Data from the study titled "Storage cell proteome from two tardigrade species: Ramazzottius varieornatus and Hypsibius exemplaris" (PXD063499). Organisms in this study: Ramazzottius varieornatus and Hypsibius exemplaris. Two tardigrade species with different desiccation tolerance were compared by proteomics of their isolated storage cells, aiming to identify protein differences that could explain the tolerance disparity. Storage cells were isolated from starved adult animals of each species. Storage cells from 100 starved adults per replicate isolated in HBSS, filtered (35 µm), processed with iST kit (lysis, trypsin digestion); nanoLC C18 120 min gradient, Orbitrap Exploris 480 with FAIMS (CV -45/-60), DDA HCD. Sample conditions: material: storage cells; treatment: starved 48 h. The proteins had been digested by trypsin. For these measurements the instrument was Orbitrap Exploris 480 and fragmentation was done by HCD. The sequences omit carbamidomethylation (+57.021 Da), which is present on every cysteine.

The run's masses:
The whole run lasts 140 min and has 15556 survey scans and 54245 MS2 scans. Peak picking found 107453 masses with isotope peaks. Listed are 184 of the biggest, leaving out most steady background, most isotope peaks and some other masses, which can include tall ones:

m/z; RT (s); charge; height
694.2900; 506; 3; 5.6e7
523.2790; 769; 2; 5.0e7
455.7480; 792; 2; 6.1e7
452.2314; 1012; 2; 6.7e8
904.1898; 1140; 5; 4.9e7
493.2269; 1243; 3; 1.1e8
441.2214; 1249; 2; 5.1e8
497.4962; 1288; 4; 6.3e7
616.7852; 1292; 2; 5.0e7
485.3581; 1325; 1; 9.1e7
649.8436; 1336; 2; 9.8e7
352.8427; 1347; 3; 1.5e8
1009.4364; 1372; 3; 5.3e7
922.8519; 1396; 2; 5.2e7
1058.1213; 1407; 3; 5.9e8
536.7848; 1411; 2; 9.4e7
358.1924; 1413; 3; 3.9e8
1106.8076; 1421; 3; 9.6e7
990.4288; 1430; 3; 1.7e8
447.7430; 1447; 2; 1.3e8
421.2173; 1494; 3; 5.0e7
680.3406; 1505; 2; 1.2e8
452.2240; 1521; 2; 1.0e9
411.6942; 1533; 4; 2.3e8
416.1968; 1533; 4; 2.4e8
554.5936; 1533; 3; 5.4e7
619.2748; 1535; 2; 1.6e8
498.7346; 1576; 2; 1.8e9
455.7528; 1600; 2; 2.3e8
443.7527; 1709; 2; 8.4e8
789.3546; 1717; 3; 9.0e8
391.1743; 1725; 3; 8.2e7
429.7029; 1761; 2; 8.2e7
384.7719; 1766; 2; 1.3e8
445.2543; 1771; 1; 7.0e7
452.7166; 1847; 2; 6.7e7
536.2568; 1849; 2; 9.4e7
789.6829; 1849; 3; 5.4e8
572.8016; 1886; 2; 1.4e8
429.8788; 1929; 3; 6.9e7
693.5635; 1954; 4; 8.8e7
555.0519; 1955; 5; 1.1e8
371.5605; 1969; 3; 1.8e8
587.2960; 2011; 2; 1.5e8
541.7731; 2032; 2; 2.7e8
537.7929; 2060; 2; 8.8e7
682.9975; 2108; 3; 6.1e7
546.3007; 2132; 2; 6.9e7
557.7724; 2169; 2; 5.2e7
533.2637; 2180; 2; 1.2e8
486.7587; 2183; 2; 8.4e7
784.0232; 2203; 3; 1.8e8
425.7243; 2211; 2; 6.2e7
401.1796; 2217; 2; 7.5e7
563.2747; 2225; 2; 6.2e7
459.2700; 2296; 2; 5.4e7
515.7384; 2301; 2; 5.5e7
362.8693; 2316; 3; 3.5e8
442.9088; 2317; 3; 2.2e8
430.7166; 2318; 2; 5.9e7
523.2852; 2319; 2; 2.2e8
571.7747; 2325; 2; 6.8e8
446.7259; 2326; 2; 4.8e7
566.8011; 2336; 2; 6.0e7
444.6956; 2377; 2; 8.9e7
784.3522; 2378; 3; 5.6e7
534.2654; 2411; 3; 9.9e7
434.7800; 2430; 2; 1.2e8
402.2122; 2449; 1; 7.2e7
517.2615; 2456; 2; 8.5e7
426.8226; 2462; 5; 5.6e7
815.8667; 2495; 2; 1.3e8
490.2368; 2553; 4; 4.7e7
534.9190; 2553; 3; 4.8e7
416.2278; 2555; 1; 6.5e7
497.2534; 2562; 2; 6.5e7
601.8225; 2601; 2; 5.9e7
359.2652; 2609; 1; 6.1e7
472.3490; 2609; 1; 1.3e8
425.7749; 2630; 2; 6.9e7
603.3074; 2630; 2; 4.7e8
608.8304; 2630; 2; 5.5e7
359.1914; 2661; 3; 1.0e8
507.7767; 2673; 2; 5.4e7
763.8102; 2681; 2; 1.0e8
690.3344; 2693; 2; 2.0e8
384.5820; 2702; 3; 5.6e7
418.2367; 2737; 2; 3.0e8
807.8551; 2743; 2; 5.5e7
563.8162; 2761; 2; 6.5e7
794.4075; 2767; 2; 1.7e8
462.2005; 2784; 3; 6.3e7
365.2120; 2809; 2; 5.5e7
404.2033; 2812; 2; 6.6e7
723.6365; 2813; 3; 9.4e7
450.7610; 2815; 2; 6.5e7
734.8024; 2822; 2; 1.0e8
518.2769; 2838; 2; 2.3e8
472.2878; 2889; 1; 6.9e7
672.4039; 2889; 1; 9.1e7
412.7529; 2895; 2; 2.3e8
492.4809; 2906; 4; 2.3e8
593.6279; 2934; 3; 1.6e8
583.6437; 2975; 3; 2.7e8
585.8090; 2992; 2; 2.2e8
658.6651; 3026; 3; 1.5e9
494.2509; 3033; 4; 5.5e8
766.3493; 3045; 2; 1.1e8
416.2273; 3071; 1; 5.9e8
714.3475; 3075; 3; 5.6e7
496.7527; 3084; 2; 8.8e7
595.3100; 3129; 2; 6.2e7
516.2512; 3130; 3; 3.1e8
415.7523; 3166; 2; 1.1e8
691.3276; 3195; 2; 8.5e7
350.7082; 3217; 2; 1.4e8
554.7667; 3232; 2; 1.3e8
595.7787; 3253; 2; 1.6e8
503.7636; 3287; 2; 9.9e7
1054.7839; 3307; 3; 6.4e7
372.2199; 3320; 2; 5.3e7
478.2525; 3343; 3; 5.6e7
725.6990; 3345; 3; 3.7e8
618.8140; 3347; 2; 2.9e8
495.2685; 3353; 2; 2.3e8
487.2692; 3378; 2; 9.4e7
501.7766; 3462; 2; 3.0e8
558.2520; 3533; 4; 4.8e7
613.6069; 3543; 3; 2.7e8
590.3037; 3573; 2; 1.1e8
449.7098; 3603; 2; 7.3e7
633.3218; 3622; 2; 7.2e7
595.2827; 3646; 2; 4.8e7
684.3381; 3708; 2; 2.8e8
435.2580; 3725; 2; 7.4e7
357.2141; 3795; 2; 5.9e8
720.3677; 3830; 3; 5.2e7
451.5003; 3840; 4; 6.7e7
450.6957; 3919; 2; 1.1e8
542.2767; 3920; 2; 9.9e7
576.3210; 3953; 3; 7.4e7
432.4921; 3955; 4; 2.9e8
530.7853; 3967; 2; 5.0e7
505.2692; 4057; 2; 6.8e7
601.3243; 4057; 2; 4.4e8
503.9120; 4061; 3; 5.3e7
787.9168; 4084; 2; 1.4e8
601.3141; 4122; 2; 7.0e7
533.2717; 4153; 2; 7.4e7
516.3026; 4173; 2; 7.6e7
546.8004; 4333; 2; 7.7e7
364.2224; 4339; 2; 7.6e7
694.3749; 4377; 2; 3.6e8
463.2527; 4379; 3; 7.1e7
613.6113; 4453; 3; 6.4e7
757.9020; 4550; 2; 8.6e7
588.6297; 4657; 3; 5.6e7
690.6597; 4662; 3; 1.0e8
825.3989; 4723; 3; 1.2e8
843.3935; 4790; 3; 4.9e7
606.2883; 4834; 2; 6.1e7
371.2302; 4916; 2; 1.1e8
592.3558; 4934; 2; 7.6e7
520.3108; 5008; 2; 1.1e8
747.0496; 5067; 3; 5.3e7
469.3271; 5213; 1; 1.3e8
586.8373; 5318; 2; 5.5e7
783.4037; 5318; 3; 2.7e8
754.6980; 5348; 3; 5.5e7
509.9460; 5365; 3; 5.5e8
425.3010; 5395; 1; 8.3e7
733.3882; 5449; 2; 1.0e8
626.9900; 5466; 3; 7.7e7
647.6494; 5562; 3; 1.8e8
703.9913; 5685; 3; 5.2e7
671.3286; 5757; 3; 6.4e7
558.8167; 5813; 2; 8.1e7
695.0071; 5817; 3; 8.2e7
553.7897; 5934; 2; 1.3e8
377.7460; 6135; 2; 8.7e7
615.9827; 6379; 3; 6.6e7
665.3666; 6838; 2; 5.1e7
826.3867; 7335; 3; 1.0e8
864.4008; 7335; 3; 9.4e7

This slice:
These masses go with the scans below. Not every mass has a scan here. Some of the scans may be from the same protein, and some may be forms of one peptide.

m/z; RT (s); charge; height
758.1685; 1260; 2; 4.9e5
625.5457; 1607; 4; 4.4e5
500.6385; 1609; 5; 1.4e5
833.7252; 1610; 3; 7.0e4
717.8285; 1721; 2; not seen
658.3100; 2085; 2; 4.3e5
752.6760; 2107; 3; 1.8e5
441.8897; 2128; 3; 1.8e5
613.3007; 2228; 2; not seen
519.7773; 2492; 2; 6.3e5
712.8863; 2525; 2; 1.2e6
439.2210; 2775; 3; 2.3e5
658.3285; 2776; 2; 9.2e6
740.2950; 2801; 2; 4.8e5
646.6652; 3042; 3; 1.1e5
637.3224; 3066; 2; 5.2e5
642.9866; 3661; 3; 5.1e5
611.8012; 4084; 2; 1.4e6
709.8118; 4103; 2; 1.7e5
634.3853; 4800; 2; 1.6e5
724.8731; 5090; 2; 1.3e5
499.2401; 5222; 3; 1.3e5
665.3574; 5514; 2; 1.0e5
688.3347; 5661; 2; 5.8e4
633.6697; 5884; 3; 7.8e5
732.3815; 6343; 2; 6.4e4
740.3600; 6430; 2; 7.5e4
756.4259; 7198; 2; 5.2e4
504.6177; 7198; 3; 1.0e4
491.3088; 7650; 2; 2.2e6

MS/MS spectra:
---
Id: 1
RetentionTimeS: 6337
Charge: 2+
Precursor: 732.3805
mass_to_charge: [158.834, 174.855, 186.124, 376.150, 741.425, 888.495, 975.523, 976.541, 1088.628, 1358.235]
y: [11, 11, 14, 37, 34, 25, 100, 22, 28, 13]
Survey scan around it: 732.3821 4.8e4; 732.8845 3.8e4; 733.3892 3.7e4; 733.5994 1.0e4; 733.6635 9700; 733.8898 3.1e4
Leading candidate: DPYLSFPVQLER
Match confidence: probable
From: 26S proteasome non-ATPase regulatory subunit 8 (RvY_04900-1, A0A1D1UT63)
Peak assignments:
- b3, 376.150
- y6, 741.425
- y7, 888.495
- y8, 975.523

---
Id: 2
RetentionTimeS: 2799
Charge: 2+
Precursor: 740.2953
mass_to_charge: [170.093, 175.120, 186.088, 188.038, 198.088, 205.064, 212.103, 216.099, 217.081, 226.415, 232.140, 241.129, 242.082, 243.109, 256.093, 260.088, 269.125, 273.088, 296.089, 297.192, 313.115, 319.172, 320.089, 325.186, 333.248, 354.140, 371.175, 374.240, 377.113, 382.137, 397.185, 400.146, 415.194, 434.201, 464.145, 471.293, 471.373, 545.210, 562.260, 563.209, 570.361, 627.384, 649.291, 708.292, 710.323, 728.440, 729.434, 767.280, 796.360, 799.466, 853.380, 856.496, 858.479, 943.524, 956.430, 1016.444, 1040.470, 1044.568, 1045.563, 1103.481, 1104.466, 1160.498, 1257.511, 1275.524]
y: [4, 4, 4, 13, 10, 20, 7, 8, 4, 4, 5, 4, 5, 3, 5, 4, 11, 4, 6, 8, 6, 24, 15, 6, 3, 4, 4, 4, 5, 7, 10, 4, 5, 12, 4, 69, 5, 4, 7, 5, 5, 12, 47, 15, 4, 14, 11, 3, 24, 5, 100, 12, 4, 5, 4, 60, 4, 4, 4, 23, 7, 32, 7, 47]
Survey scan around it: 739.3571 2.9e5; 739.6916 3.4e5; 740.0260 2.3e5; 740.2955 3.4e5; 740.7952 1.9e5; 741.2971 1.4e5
Leading candidate: GM(+15.99)DGSYGFSQDSGR
Match confidence: confident
From: Uncharacterized protein (RvY_14109-1, A0A1D1VQ91)
Peak assignments:
- y1, 175.120
- int. SQ-H2O, 198.088
- b2, 205.064
- int. SQ, 216.099
- y2, 232.140
- b3-CH4SO, 256.093
- int. DGS, 260.088
- b4-CH4SO, 313.115
- y3, 319.172
- b3, 320.089
- b4, 377.113
- b5-CH4SO, 400.146
- y4, 434.201
- b5, 464.145
- y5, 562.260
- b6-CH4SO, 563.209
- y6, 649.291
- precursor-CH4SO++, 708.292
- y7, 796.360
- y8, 853.380
- y9, 1016.444
- y10, 1103.481
- y11, 1160.498
- y12-H2O, 1257.511
- y12, 1275.524

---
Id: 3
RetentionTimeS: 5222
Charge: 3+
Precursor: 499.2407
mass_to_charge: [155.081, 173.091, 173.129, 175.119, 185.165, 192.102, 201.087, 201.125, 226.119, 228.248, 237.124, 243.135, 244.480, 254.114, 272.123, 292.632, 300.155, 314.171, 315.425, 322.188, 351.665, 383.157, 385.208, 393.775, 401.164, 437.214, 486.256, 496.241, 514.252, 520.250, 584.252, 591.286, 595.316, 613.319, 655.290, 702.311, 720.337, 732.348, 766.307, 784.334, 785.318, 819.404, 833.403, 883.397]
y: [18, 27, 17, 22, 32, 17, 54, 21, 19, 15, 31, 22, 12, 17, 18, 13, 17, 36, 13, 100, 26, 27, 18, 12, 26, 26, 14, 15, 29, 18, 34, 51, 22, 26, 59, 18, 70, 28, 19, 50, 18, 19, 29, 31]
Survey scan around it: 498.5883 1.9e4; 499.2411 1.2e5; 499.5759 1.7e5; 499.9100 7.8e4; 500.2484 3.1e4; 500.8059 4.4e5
Leading candidate: EAAELVVEAM(+15.99)DFR
Match confidence: confident
From: GDP-L-fucose synthase (RvY_08862-1, A0A1D1V7B5)
Peak assignments:
- a2, 173.091
- y1, 175.119
- b2, 201.087
- int. EL, 243.135
- b3-H2O, 254.114
- b3, 272.123
- y4++, 292.632
- int. VEA, 300.155
- int. AEL, 314.171
- y2, 322.188
- b4-H2O, 383.157
- int. AAEL, 385.208
- b4, 401.164
- y3, 437.214
- a5, 486.256
- b5-H2O, 496.241
- b5, 514.252
- y4-CH4SO, 520.250
- y4, 584.252
- y5-CH4SO, 591.286
- b6-H2O, 595.316
- b6, 613.319
- y5, 655.290
- y6-CH4SO, 720.337
- y6, 784.334
- y7-CH4SO, 819.404
- y7, 883.397

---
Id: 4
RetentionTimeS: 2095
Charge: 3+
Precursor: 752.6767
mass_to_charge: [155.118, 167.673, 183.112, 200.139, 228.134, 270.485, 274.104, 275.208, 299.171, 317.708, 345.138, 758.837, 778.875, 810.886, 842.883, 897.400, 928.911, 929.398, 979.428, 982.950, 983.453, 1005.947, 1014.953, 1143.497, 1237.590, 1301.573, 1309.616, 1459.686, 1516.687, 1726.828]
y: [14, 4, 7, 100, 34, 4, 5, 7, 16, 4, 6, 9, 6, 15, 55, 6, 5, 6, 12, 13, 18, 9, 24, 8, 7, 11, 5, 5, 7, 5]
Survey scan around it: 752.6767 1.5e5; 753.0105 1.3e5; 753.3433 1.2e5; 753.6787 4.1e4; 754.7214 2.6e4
Leading candidate: NIATGDPAGSASATTQEM(+15.99)M(+15.99)DKK
Match confidence: probable
From: Uncharacterized protein (RvY_07643-1, A0A1D1V8Z5)
Peak assignments:
- a2, 200.139
- b2, 228.134
- int. TGD, 274.104
- y2, 275.208
- b3, 299.171
- int. ATGD, 345.138
- y14++, 758.837
- y16-CH4SO++, 810.886
- y16++, 842.883
- y18++, 928.911
- y19++, 979.428
- y20-CH4SO++, 982.950
- y20-CH4SO++ M+1, 983.453
- y20-H2O++, 1005.947
- y20++, 1014.953
- y9, 1143.497
- y11, 1301.573
- y14, 1516.687

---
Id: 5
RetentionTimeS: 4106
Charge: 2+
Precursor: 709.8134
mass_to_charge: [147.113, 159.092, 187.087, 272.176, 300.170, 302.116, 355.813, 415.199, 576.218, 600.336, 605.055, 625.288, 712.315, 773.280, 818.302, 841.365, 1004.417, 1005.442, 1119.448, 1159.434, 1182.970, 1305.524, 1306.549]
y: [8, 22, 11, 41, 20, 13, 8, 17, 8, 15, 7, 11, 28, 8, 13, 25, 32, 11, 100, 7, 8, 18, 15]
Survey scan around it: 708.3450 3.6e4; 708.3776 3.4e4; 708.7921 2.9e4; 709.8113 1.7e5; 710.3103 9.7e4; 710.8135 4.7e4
Leading candidate: IWDYESGEYEK
Match confidence: probable
From: Lissencephaly-1 homolog (RvY_14234-1, A0A1D1VQM2)
Peak assignments:
- y1, 147.113
- immonium W, 159.092
- a2, 272.176
- b2, 300.170
- int. WD, 302.116
- b3, 415.199
- y5, 625.288
- y6, 712.315
- y7, 841.365
- y8, 1004.417
- y9, 1119.448
- y10, 1305.524

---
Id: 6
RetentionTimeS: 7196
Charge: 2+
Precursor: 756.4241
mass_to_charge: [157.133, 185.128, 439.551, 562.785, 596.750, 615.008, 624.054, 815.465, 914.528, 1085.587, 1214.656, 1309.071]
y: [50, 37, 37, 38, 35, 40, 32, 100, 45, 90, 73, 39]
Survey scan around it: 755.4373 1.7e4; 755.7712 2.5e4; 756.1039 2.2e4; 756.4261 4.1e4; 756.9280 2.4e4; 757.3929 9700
Leading candidate: ALLEGNVLDDLLAR
Match confidence: probable
From: UDP-N-acetylglucosamine diphosphorylase (RvY_00782-1, A0A1D1UDZ5)
Peak assignments:
- a2, 157.133
- b2, 185.128
- y7, 815.465
- y8, 914.528
- y10, 1085.587
- y11, 1214.656

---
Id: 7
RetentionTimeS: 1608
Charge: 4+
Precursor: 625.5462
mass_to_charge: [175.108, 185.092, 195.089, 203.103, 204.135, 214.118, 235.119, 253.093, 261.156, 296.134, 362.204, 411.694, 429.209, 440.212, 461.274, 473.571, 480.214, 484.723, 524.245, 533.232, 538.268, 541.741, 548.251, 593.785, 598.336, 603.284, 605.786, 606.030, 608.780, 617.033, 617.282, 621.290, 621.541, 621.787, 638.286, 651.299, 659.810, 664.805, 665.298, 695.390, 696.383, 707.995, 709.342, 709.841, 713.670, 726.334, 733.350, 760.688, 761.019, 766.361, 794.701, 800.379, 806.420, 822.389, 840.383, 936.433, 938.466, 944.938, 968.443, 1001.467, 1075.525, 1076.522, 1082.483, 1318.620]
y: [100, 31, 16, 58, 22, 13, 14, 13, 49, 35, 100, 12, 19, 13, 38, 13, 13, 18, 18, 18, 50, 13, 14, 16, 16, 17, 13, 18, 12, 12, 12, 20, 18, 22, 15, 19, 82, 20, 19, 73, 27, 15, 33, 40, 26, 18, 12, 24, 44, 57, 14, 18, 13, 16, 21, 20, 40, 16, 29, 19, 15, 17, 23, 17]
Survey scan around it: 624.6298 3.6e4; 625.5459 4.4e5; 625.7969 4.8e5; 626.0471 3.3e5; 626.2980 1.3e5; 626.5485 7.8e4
Leading candidate: TTTGHLDNQNVNEHDQPHVTGGK
Match confidence: confident
From: Uncharacterized protein (RvY_09448, A0A1D1V9B6)
Peak assignments:
- a2, 175.108
- b2-H2O, 185.092
- int. GH, 195.089
- b2, 203.103
- y2, 204.135
- int. NV, 214.118
- int. PH, 235.119
- int. HD, 253.093
- y3, 261.156
- int. TGH, 296.134
- y4, 362.204
- b8-H2O++, 411.694
- y12+++, 440.212
- y5, 461.274
- b5-H2O, 480.214
- b9++, 484.723
- b10-NH3++, 533.232
- y10++, 538.268
- b10++, 541.741
- y11-H2O++, 593.785
- y6, 598.336
- precursor-NH3++++, 621.290
- precursor-NH3++++ M+1, 621.541
- precursor-NH3++++ M+2, 621.787
- y12-NH3++, 651.299
- y12++, 659.810
- y7, 695.390
- y13++, 709.342
- y13++ M+1, 709.841
- y19+++, 713.670
- b7, 726.334
- y14++, 766.361
- y8-NH3, 806.420
- b8-H2O, 822.389
- b8, 840.383
- y17-NH3++, 936.433
- y9, 938.466
- y17++, 944.938
- b9, 968.443
- y18++, 1001.467
- y10, 1075.525
- y10 M+1, 1076.522
- b10, 1082.483
- y12, 1318.620

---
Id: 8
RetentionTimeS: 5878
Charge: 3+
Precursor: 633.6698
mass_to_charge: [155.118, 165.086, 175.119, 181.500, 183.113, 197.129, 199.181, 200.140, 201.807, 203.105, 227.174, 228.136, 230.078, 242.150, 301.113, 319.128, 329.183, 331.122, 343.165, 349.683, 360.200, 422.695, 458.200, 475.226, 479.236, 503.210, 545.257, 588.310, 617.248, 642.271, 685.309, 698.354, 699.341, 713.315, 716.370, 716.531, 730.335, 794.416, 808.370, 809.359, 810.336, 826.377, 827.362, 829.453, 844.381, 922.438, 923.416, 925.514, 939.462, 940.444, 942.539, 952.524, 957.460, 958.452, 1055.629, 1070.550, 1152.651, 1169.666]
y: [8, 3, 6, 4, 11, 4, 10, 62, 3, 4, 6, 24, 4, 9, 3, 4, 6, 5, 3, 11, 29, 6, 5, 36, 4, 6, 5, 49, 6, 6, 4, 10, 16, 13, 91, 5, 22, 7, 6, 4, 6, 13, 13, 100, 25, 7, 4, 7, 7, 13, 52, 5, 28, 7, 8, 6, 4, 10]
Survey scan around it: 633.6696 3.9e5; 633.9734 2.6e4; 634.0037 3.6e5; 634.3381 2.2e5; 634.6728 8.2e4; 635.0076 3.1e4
Leading candidate: NLTTDNANILLQIDNAR
Match confidence: confident
Peak assignments:
- y1, 175.119
- int. IL-CO, 199.181
- a2, 200.140
- int. IL, 227.174
- b2, 228.136
- int. DN, 230.078
- int. LQ, 242.150
- int. DNA, 301.113
- b3, 329.183
- int. IDN, 343.165
- y6-H2O++, 349.683
- y3, 360.200
- y4-NH3, 458.200
- y4, 475.226
- b5, 545.257
- y5, 588.310
- b6-NH3, 642.271
- y6-H2O, 698.354
- y6-NH3, 699.341
- b7-NH3, 713.315
- y6, 716.370
- b7, 730.335
- b8-H2O, 826.377
- b8-NH3, 827.362
- y7, 829.453
- b8, 844.381
- y8-NH3, 925.514
- b9-H2O, 939.462
- b9-NH3, 940.444
- y8, 942.539
- b9, 957.460
- y9, 1055.629
- b10, 1070.550
- y10, 1169.666

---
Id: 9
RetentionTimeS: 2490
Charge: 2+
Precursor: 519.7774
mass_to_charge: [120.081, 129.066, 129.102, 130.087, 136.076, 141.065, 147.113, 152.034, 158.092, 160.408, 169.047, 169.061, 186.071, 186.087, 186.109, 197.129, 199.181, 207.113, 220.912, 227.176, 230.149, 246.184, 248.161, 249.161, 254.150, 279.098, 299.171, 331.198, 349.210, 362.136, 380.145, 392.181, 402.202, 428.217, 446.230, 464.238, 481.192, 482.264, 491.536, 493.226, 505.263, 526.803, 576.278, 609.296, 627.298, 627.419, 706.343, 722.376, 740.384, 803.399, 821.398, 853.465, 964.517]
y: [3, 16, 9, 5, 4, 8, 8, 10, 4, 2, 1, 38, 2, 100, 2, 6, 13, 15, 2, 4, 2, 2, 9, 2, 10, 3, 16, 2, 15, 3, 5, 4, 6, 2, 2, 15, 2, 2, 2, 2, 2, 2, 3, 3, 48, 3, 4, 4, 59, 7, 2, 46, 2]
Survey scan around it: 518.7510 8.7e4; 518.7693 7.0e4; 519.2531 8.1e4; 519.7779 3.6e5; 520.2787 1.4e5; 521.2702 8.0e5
Leading candidate: GQIIYDTTK
Match confidence: confident
From: GDP-L-fucose synthase (RvY_08862-1, A0A1D1V7B5)
Peak assignments:
- y1-H2O, 129.102
- y1-NH3, 130.087
- immonium Y, 136.076
- y1, 147.113
- a2, 158.092
- b2-NH3, 169.061
- b2, 186.087
- int. II-CO, 199.181
- int. II, 227.176
- y2-H2O, 230.149
- y2, 248.161
- int. YD, 279.098
- b3, 299.171
- y3-H2O, 331.198
- y3, 349.210
- int. YDT-H2O, 362.136
- int. YDT, 380.145
- int. IYD, 392.181
- y4, 464.238
- int. YDTT, 481.192
- y8-H2O++, 482.264
- int. IYDT, 493.226
- int. IIYD, 505.263
- y5, 627.298
- y6-H2O, 722.376
- y6, 740.384
- y7, 853.465

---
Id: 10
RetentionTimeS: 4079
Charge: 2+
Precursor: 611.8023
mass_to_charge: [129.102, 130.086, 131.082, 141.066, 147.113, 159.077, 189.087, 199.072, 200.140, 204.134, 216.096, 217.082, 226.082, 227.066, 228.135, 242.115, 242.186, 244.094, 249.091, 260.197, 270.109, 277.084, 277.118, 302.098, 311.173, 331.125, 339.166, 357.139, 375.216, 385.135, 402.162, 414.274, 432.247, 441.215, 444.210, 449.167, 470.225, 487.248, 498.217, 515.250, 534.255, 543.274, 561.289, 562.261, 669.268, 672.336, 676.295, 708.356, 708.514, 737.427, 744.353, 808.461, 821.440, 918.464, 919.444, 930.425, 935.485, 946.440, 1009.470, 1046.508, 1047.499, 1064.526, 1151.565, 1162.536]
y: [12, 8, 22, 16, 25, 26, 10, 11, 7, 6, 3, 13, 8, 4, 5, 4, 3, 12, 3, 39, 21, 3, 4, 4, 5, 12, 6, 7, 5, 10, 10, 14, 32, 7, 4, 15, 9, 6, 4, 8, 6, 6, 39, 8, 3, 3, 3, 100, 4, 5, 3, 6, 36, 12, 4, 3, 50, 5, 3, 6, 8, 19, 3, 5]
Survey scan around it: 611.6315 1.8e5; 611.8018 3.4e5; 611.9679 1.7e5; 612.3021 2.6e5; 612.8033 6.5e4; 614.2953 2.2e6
Leading candidate: ASENLFEGDIK
Match confidence: confident
From: Metalloendopeptidase (RvY_07510-1, A0A1D1V508)
Peak assignments:
- y1-H2O, 129.102
- y1-NH3, 130.086
- a2, 131.082
- b2-H2O, 141.066
- y1, 147.113
- b2, 159.077
- int. SE-CO, 189.087
- int. SE-H2O, 199.072
- int. NL-CO, 200.140
- int. EN-CO, 216.096
- int. SE, 217.082
- int. EN-H2O, 226.082
- int. NL, 228.135
- y2-H2O, 242.186
- int. EN, 244.094
- y2, 260.197
- b3-H2O, 270.109
- int. FE, 277.118
- int. EGD, 302.098
- int. SEN, 331.125
- b4-NH3, 385.135
- b4, 402.162
- y4, 432.247
- int. SENL, 444.210
- int. FEGD, 449.167
- a5, 487.248
- b5-NH3, 498.217
- b5, 515.250
- y5-H2O, 543.274
- y5, 561.289
- y6, 708.356
- y7, 821.440
- y8-NH3, 918.464
- y8, 935.485
- y9-H2O, 1046.508
- y9-NH3, 1047.499
- y9, 1064.526
- y10, 1151.565

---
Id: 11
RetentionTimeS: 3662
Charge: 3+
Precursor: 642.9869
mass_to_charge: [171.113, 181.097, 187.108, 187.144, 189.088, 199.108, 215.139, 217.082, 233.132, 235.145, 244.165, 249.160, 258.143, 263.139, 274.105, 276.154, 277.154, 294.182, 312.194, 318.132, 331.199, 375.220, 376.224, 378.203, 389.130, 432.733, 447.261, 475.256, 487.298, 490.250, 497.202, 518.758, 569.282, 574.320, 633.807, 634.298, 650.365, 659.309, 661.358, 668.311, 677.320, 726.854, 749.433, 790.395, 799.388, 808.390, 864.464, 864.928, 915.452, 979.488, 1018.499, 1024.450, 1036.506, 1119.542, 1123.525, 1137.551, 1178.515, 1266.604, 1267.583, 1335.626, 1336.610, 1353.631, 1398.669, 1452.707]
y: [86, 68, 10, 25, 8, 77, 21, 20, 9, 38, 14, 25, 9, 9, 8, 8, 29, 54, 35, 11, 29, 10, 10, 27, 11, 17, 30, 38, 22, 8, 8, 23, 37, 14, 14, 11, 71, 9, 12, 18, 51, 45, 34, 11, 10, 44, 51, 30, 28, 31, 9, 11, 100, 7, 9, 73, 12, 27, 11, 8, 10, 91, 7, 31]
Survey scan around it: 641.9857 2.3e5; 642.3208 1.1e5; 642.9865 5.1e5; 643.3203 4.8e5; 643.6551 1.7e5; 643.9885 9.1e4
Leading candidate: PTLYVSETGDDVYRPSK
Match confidence: confident
From: Uncharacterized protein (RvY_14109-1, A0A1D1VQ91)
Peak assignments:
- a2, 171.113
- b2-H2O, 181.097
- int. VS, 187.108
- int. TL-CO, 187.144
- int. SE-CO, 189.088
- b2, 199.108
- int. TL, 215.139
- int. SE, 217.082
- y4-H2O++, 235.145
- int. LY-CO, 249.160
- int. YV, 263.139
- int. TGD, 274.105
- int. LY, 277.154
- b3-H2O, 294.182
- b3, 312.194
- int. SET, 318.132
- y3, 331.199
- y6++, 375.220
- int. LYV, 376.224
- int. TLY, 378.203
- int. TGDD, 389.130
- y7++, 432.733
- a4, 447.261
- b4, 475.256
- y4, 487.298
- y8++, 490.250
- y9++, 518.758
- y10++, 569.282
- b5, 574.320
- y11++, 633.807
- y5, 650.365
- b6, 661.358
- y12-H2O++, 668.311
- y12++, 677.320
- y13++, 726.854
- y6, 749.433
- b7, 790.395
- y14-H2O++, 799.388
- y14++, 808.390
- y7, 864.464
- y15++, 864.928
- y16++, 915.452
- y8, 979.488
- y9-H2O, 1018.499
- y9, 1036.506
- y10-H2O, 1119.542
- y10, 1137.551
- b11, 1178.515
- y11, 1266.604
- y12-H2O, 1335.626
- y12-NH3, 1336.610
- y12, 1353.631
- y13, 1452.707

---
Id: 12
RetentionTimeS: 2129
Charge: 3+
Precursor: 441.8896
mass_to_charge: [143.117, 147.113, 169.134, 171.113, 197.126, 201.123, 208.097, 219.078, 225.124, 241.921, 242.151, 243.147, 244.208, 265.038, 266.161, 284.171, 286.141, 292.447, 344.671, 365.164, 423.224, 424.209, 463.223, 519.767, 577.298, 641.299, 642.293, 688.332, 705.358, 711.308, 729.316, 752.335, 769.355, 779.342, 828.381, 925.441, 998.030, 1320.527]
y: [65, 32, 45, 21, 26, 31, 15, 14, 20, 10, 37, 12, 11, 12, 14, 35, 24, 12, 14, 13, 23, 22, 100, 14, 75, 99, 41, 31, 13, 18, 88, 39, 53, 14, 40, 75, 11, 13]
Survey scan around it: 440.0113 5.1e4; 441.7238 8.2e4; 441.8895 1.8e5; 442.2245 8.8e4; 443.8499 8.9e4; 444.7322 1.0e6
Leading candidate: VADLPVSENDHK
Match confidence: confident
From: Lissencephaly-1 homolog (RvY_14234-1, A0A1D1VQM2)
Peak assignments:
- a2, 143.117
- y1, 147.113
- b2, 171.113
- y2-H2O, 266.161
- y2, 284.171
- b3, 286.141
- y6++, 365.164
- y8++, 463.223
- y9++, 519.767
- y5, 642.293
- y6-H2O, 711.308
- y6, 729.316
- y7, 828.381
- y8, 925.441

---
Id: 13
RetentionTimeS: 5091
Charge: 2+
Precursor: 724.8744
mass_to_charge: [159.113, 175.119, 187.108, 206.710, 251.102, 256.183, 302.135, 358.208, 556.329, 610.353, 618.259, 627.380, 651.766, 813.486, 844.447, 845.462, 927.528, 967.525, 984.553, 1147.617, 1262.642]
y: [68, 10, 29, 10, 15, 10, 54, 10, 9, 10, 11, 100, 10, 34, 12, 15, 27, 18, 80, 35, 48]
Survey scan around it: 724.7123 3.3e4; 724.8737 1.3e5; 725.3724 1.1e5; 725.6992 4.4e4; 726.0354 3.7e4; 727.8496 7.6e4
Leading candidate: SVDYGNSVPELLR
Match confidence: confident
From: VWFA domain-containing protein (RvY_17846-1, A0A1D1W3L5)
Peak assignments:
- a2, 159.113
- y1, 175.119
- b2, 187.108
- b3, 302.135
- y5-NH3, 610.353
- b6-H2O, 618.259
- y5, 627.380
- y7, 813.486
- y8, 927.528
- y9-NH3, 967.525
- y9, 984.553
- y10, 1147.617
- y11, 1262.642

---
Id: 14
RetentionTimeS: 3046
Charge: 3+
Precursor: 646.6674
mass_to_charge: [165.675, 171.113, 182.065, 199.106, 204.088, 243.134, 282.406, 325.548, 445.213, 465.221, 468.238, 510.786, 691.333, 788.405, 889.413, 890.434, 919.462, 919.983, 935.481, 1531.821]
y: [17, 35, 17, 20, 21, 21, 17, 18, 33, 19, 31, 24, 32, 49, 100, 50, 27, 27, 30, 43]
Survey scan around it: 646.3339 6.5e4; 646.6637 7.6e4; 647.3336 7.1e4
Leading candidate: VALTEHHFIPTAEGEASK isolated at M+1
Match confidence: probable
From: 26S proteasome non-ATPase regulatory subunit 8 (RvY_04900-1, A0A1D1UT63)
Peak assignments:
- b2, 171.113
- int. PT, 199.106
- y9++, 445.213
- b8++, 468.238
- y7, 691.333
- b7, 788.405
- y9, 889.413
- y17++, 919.462
- b8, 935.481

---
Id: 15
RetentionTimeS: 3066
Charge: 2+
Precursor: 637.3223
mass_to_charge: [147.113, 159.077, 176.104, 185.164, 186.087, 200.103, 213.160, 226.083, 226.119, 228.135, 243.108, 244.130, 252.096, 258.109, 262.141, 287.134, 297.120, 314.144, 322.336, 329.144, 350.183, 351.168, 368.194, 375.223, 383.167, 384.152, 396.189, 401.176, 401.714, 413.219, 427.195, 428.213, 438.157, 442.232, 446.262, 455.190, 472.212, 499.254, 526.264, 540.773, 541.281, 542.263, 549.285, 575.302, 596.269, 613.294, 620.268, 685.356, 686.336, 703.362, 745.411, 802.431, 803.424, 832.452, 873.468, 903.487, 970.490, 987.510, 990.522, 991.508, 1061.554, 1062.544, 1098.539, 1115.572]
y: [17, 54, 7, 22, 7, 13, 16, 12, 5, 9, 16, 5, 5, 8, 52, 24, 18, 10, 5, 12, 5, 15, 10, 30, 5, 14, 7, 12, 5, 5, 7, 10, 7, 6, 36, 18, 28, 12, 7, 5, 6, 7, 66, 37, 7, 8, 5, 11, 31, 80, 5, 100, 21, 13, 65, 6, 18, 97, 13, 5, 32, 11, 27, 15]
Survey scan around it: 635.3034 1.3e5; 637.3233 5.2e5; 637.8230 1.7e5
Leading candidate: SAQNAVQEAIDK
Match confidence: confident
From: UDP-N-acetylglucosamine diphosphorylase (RvY_00782-1, A0A1D1UDZ5)
Peak assignments:
- y1, 147.113
- b2, 159.077
- int. NA, 186.087
- int. AQ, 200.103
- int. VQ, 228.135
- int. QN, 243.108
- y2-H2O, 244.130
- int. QE, 258.109
- y2, 262.141
- b3, 287.134
- int. AQN, 314.144
- int. QEA, 329.144
- y3, 375.223
- b4-H2O, 383.167
- b4-NH3, 384.152
- b4, 401.176
- y7++, 401.714
- int. AVQE, 428.213
- int. QEAI, 442.232
- y4, 446.262
- b5-NH3, 455.190
- b5, 472.212
- y10-H2O++, 549.285
- y5, 575.302
- y6-H2O, 685.356
- y6-NH3, 686.336
- y6, 703.362
- y7, 802.431
- y8, 873.468
- y9-NH3, 970.490
- y9, 987.510
- y10-NH3, 1098.539
- y10, 1115.572

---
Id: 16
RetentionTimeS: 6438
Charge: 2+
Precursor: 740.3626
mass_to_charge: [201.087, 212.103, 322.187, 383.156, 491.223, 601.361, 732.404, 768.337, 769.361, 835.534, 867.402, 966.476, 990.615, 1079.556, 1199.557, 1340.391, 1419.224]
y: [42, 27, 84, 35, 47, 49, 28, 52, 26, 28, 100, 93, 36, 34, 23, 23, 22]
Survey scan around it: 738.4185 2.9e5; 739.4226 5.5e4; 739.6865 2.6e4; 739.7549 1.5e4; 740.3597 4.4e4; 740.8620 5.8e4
Compared with scan 3, the neutral mass is about 15.99 Da lighter. Shared peaks include scan 3's b2 and y2. Moved by the same mass: that scan's y6 to 768.337, y7 to 867.402.
Leading candidate: EAAELVVEAMDFR
Match confidence: confident
From: GDP-L-fucose synthase (RvY_08862-1, A0A1D1V7B5)
Peak assignments:
- b2, 201.087
- y2, 322.187
- b4-H2O, 383.156
- y6, 768.337
- y7, 867.402
- y8, 966.476
- y9, 1079.556

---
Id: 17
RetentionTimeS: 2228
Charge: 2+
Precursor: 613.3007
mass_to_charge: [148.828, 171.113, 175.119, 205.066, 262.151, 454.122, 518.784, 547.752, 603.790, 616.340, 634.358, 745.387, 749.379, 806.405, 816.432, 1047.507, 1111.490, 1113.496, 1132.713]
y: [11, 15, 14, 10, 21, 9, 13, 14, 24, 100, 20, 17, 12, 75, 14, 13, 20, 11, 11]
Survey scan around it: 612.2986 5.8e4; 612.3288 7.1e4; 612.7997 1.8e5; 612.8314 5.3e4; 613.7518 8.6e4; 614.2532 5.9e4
Leading candidate: IGTM(+15.99)GDSTALSR isolated at M+1
Match confidence: confident
From: Uncharacterized protein (RvY_03486-1, A0A1D1UN77)
Peak assignments:
- b2, 171.113
- y1, 175.119
- int. M(+15.99)G, 205.066
- y2, 262.151
- precursor-H2O++, 603.790
- y6-H2O, 616.340
- y6, 634.358
- y7, 749.379
- y8, 806.405
- y11-CH4SO, 1047.507

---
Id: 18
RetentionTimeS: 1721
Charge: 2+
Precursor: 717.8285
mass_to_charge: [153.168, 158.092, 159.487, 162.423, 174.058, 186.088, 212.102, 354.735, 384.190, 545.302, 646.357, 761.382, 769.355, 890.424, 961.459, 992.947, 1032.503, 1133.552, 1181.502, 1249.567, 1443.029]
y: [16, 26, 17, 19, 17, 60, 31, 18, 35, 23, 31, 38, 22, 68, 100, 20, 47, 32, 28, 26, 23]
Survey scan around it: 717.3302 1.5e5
Leading candidate: NADTAAEDTPTTAR isolated at M+1
Match confidence: confident
From: UDP-N-acetylglucosamine diphosphorylase (RvY_00782-1, A0A1D1UDZ5)
Peak assignments:
- a2, 158.092
- b2, 186.088
- y5, 545.302
- y6, 646.357
- y7, 761.382
- y8, 890.424
- y9, 961.459
- y10, 1032.503
- y11, 1133.552

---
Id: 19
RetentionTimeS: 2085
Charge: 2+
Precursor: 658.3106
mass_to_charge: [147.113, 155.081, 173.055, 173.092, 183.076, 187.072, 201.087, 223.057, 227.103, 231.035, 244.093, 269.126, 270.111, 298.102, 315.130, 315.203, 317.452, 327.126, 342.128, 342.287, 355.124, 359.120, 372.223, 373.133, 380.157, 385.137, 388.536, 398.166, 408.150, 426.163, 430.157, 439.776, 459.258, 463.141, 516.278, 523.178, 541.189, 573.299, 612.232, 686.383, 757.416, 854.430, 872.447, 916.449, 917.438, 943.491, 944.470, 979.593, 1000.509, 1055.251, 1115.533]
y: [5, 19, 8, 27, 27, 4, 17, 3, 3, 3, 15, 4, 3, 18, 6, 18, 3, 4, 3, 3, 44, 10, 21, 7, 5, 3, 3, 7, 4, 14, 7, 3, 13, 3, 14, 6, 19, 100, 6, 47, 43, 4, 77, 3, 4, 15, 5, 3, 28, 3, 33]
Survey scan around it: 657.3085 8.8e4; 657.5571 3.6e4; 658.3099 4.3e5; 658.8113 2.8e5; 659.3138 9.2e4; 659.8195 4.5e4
Leading candidate: EADGADAIGGSGPAK
Match confidence: confident
From: Uncharacterized protein (RvY_18785-1, A0A1D1W722)
Peak assignments:
- y1, 147.113
- int. GP, 155.081
- int. DG, 173.055
- a2, 173.092
- b2-H2O, 183.076
- int. AD, 187.072
- b2, 201.087
- int. ADG, 244.093
- b3-H2O, 298.102
- int. ADGA, 315.130
- y3, 315.203
- b4-H2O, 355.124
- int. DGAD, 359.120
- y4, 372.223
- b4, 373.133
- b5-H2O, 426.163
- y5, 459.258
- y6, 516.278
- b6-H2O, 541.189
- y7, 573.299
- b7-H2O, 612.232
- y8, 686.383
- y9, 757.416
- y10-H2O, 854.430
- y10, 872.447
- y11, 943.491
- y12, 1000.509
- y13, 1115.533

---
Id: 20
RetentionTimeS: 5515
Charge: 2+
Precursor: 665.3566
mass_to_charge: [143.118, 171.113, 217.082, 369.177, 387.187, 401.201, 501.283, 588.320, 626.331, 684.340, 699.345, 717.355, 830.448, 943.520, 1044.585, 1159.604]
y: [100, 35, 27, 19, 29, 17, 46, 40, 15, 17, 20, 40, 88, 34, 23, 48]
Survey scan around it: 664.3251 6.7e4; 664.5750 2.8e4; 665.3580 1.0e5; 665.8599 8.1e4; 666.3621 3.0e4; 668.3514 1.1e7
Leading candidate: AVDTLLESPWAK
Match confidence: confident
From: Translocation protein SEC62 (RvY_12534-1, A0A1D1VM41)
Peak assignments:
- a2, 143.118
- b2, 171.113
- int. DT, 217.082
- b4-H2O, 369.177
- b4, 387.187
- y4, 501.283
- y5, 588.320
- y6-H2O, 699.345
- y6, 717.355
- y7, 830.448
- y8, 943.520
- y9, 1044.585
- y10, 1159.604

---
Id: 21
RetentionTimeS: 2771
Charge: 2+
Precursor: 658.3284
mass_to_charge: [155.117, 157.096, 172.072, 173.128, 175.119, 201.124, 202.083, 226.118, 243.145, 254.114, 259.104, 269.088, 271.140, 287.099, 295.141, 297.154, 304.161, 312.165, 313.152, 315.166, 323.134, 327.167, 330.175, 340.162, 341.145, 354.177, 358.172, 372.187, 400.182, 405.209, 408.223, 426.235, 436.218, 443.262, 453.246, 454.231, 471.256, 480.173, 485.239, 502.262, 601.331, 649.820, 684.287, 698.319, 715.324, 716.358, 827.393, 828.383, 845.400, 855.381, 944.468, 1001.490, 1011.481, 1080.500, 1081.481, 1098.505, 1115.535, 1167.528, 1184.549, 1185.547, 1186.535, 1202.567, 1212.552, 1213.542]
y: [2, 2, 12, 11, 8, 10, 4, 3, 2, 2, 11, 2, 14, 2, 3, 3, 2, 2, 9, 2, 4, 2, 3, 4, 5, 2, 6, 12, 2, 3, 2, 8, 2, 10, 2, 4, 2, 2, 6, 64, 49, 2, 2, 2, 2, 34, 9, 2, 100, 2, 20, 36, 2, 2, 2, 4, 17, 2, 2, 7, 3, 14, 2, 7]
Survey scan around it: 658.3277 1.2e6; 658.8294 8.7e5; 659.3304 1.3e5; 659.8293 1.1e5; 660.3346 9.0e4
Leading candidate: LSNGVEDVPTER
Match confidence: confident
From: Uncharacterized protein (RvY_17084-1, A0A1D1W0W3)
Peak assignments:
- int. GV, 157.096
- int. NG, 172.072
- a2, 173.128
- y1, 175.119
- b2, 201.124
- int. SN, 202.083
- int. SNG, 259.104
- int. NGV, 271.140
- b3-H2O, 297.154
- y2, 304.161
- b3, 315.166
- b4-H2O, 354.177
- int. SNGV, 358.172
- b4, 372.187
- int. NGVE, 400.182
- y3, 405.209
- a5, 443.262
- b5-H2O, 453.246
- b5-NH3, 454.231
- b5, 471.256
- y4-NH3, 485.239
- y4, 502.262
- y5, 601.331
- precursor-NH3++, 649.820
- b7, 715.324
- y6, 716.358
- y7-H2O, 827.393
- y7, 845.400
- y8, 944.468
- y9, 1001.490
- y10-NH3, 1098.505
- y10, 1115.535
- y11-H2O, 1184.549
- y11-NH3, 1185.547
- y11, 1202.567

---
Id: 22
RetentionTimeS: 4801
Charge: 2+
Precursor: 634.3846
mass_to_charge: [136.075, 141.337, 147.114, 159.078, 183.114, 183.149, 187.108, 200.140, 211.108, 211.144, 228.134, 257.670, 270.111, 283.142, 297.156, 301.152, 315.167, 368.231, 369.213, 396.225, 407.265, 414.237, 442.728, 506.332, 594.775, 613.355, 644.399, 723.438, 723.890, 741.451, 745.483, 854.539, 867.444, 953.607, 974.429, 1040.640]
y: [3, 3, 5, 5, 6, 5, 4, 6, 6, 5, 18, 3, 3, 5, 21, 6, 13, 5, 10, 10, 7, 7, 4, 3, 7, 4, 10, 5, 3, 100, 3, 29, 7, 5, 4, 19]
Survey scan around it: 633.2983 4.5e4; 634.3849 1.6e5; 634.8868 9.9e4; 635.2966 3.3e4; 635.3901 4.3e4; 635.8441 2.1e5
Leading candidate: LNSVLPPLVTSK
Match confidence: confident
From: VWFA domain-containing protein (RvY_17846-1, A0A1D1W3L5)
Peak assignments:
- y1, 147.114
- int. LP-CO, 183.149
- int. SV, 187.108
- a2, 200.140
- b2-NH3, 211.108
- int. LP, 211.144
- b2, 228.134
- int. NSV-H2O, 283.142
- b3-H2O, 297.156
- int. NSV, 301.152
- b3, 315.167
- b4-H2O, 396.225
- int. VLPP, 407.265
- b4, 414.237
- y6, 644.399
- y7-H2O, 723.438
- y7, 741.451
- y8, 854.539
- y9, 953.607
- y10, 1040.640

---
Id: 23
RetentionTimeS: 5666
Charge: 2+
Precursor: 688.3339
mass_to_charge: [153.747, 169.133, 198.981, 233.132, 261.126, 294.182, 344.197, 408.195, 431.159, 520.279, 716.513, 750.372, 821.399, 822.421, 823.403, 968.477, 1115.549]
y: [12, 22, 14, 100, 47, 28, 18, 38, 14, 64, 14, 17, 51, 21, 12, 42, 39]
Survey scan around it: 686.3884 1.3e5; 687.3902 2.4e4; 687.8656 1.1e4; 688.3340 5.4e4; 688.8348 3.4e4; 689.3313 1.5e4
Leading candidate: M(+15.99)LFFATEPEFK
Match confidence: confident
From: 26S proteasome non-ATPase regulatory subunit 8 (RvY_04900-1, A0A1D1UT63)
Peak assignments:
- a2, 233.132
- b2, 261.126
- y2, 294.182
- b3-CH4SO, 344.197
- b3, 408.195
- y4, 520.279
- y6, 750.372
- y7, 821.399
- y8, 968.477
- y9, 1115.549

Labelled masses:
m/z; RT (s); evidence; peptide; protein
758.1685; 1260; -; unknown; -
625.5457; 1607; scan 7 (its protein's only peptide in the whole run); TTTGHLDNQNVNEHDQPHVTGGK; Uncharacterized protein (A0A1D1V9B6) (rests on one peptide)
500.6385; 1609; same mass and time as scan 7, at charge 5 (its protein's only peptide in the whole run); TTTGHLDNQNVNEHDQPHVTGGK; Uncharacterized protein (A0A1D1V9B6) (rests on one peptide)
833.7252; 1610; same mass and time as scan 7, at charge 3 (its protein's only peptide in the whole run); TTTGHLDNQNVNEHDQPHVTGGK; Uncharacterized protein (A0A1D1V9B6) (rests on one peptide)
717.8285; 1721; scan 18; NADTAAEDTPTTAR isolated at M+1; UDP-N-acetylglucosamine diphosphorylase (A0A1D1UDZ5)
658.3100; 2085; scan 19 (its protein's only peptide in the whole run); EADGADAIGGSGPAK; Uncharacterized protein (A0A1D1W722) (rests on one peptide)
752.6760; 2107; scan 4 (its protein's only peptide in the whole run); NIATGDPAGSASATTQEM(+15.99)M(+15.99)DKK; Uncharacterized protein (A0A1D1V8Z5) (rests on one peptide)
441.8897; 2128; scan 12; VADLPVSENDHK; Lissencephaly-1 homolog (A0A1D1VQM2)
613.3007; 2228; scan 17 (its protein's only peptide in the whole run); IGTM(+15.99)GDSTALSR isolated at M+1; Uncharacterized protein (A0A1D1UN77) (rests on one peptide)
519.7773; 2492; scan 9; GQIIYDTTK; GDP-L-fucose synthase (A0A1D1V7B5)
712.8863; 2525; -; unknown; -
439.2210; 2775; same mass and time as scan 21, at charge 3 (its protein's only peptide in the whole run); LSNGVEDVPTER; Uncharacterized protein (A0A1D1W0W3) (rests on one peptide)
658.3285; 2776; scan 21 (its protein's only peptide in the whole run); LSNGVEDVPTER; Uncharacterized protein (A0A1D1W0W3) (rests on one peptide)
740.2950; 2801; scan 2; GM(+15.99)DGSYGFSQDSGR; Uncharacterized protein (A0A1D1VQ91)
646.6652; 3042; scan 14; VALTEHHFIPTAEGEASK isolated at M+1; 26S proteasome non-ATPase regulatory subunit 8 (A0A1D1UT63)
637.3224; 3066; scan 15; SAQNAVQEAIDK; UDP-N-acetylglucosamine diphosphorylase (A0A1D1UDZ5)
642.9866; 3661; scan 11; PTLYVSETGDDVYRPSK; Uncharacterized protein (A0A1D1VQ91)
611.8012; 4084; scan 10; ASENLFEGDIK; Metalloendopeptidase (A0A1D1V508)
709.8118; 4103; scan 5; IWDYESGEYEK; Lissencephaly-1 homolog (A0A1D1VQM2)
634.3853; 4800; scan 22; LNSVLPPLVTSK; VWFA domain-containing protein (A0A1D1W3L5)
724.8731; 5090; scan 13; SVDYGNSVPELLR; VWFA domain-containing protein (A0A1D1W3L5)
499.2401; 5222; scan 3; EAAELVVEAM(+15.99)DFR; GDP-L-fucose synthase (A0A1D1V7B5)
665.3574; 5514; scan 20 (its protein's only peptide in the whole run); AVDTLLESPWAK; Translocation protein SEC62 (A0A1D1VM41) (rests on one peptide)
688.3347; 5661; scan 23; M(+15.99)LFFATEPEFK; 26S proteasome non-ATPase regulatory subunit 8 (A0A1D1UT63)
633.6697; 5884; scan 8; NLTTDNANILLQIDNAR; -
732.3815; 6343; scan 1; DPYLSFPVQLER; 26S proteasome non-ATPase regulatory subunit 8 (A0A1D1UT63)
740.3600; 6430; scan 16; EAAELVVEAMDFR; GDP-L-fucose synthase (A0A1D1V7B5)
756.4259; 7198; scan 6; ALLEGNVLDDLLAR; UDP-N-acetylglucosamine diphosphorylase (A0A1D1UDZ5)
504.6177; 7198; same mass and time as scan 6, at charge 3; ALLEGNVLDDLLAR; UDP-N-acetylglucosamine diphosphorylase (A0A1D1UDZ5)
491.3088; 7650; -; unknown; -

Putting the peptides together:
- Scans 1, 14 and 23: 3 peptides of 26S proteasome non-ATPase regulatory subunit 8 (RvY_04900-1, A0A1D1UT63). These scans cover residues 38-55, 140-151 and 207-217 of its 287 residues.
- Scans 2 and 11: 2 peptides of Uncharacterized protein (RvY_14109-1, A0A1D1VQ91). These scans cover residues 2-18 and 211-224 of its 265 residues.
- Scans 3, 9 and 16: 2 peptides of GDP-L-fucose synthase (RvY_08862-1, A0A1D1V7B5). These scans cover residues 260-281 of its 327 residues.
- Scans 5 and 12: 2 peptides of Lissencephaly-1 homolog (RvY_14234-1, A0A1D1VQM2). These scans cover residues 48-59 and 147-157 of its 424 residues.
- Scans 6, 15 and 18: 3 peptides of UDP-N-acetylglucosamine diphosphorylase (RvY_00782-1, A0A1D1UDZ5). These scans cover residues 58-69, 232-245 and 411-424 of its 501 residues.
- Scans 13 and 22: 2 peptides of VWFA domain-containing protein (RvY_17846-1, A0A1D1W3L5). These scans cover residues 403-414 and 417-429 of its 1155 residues.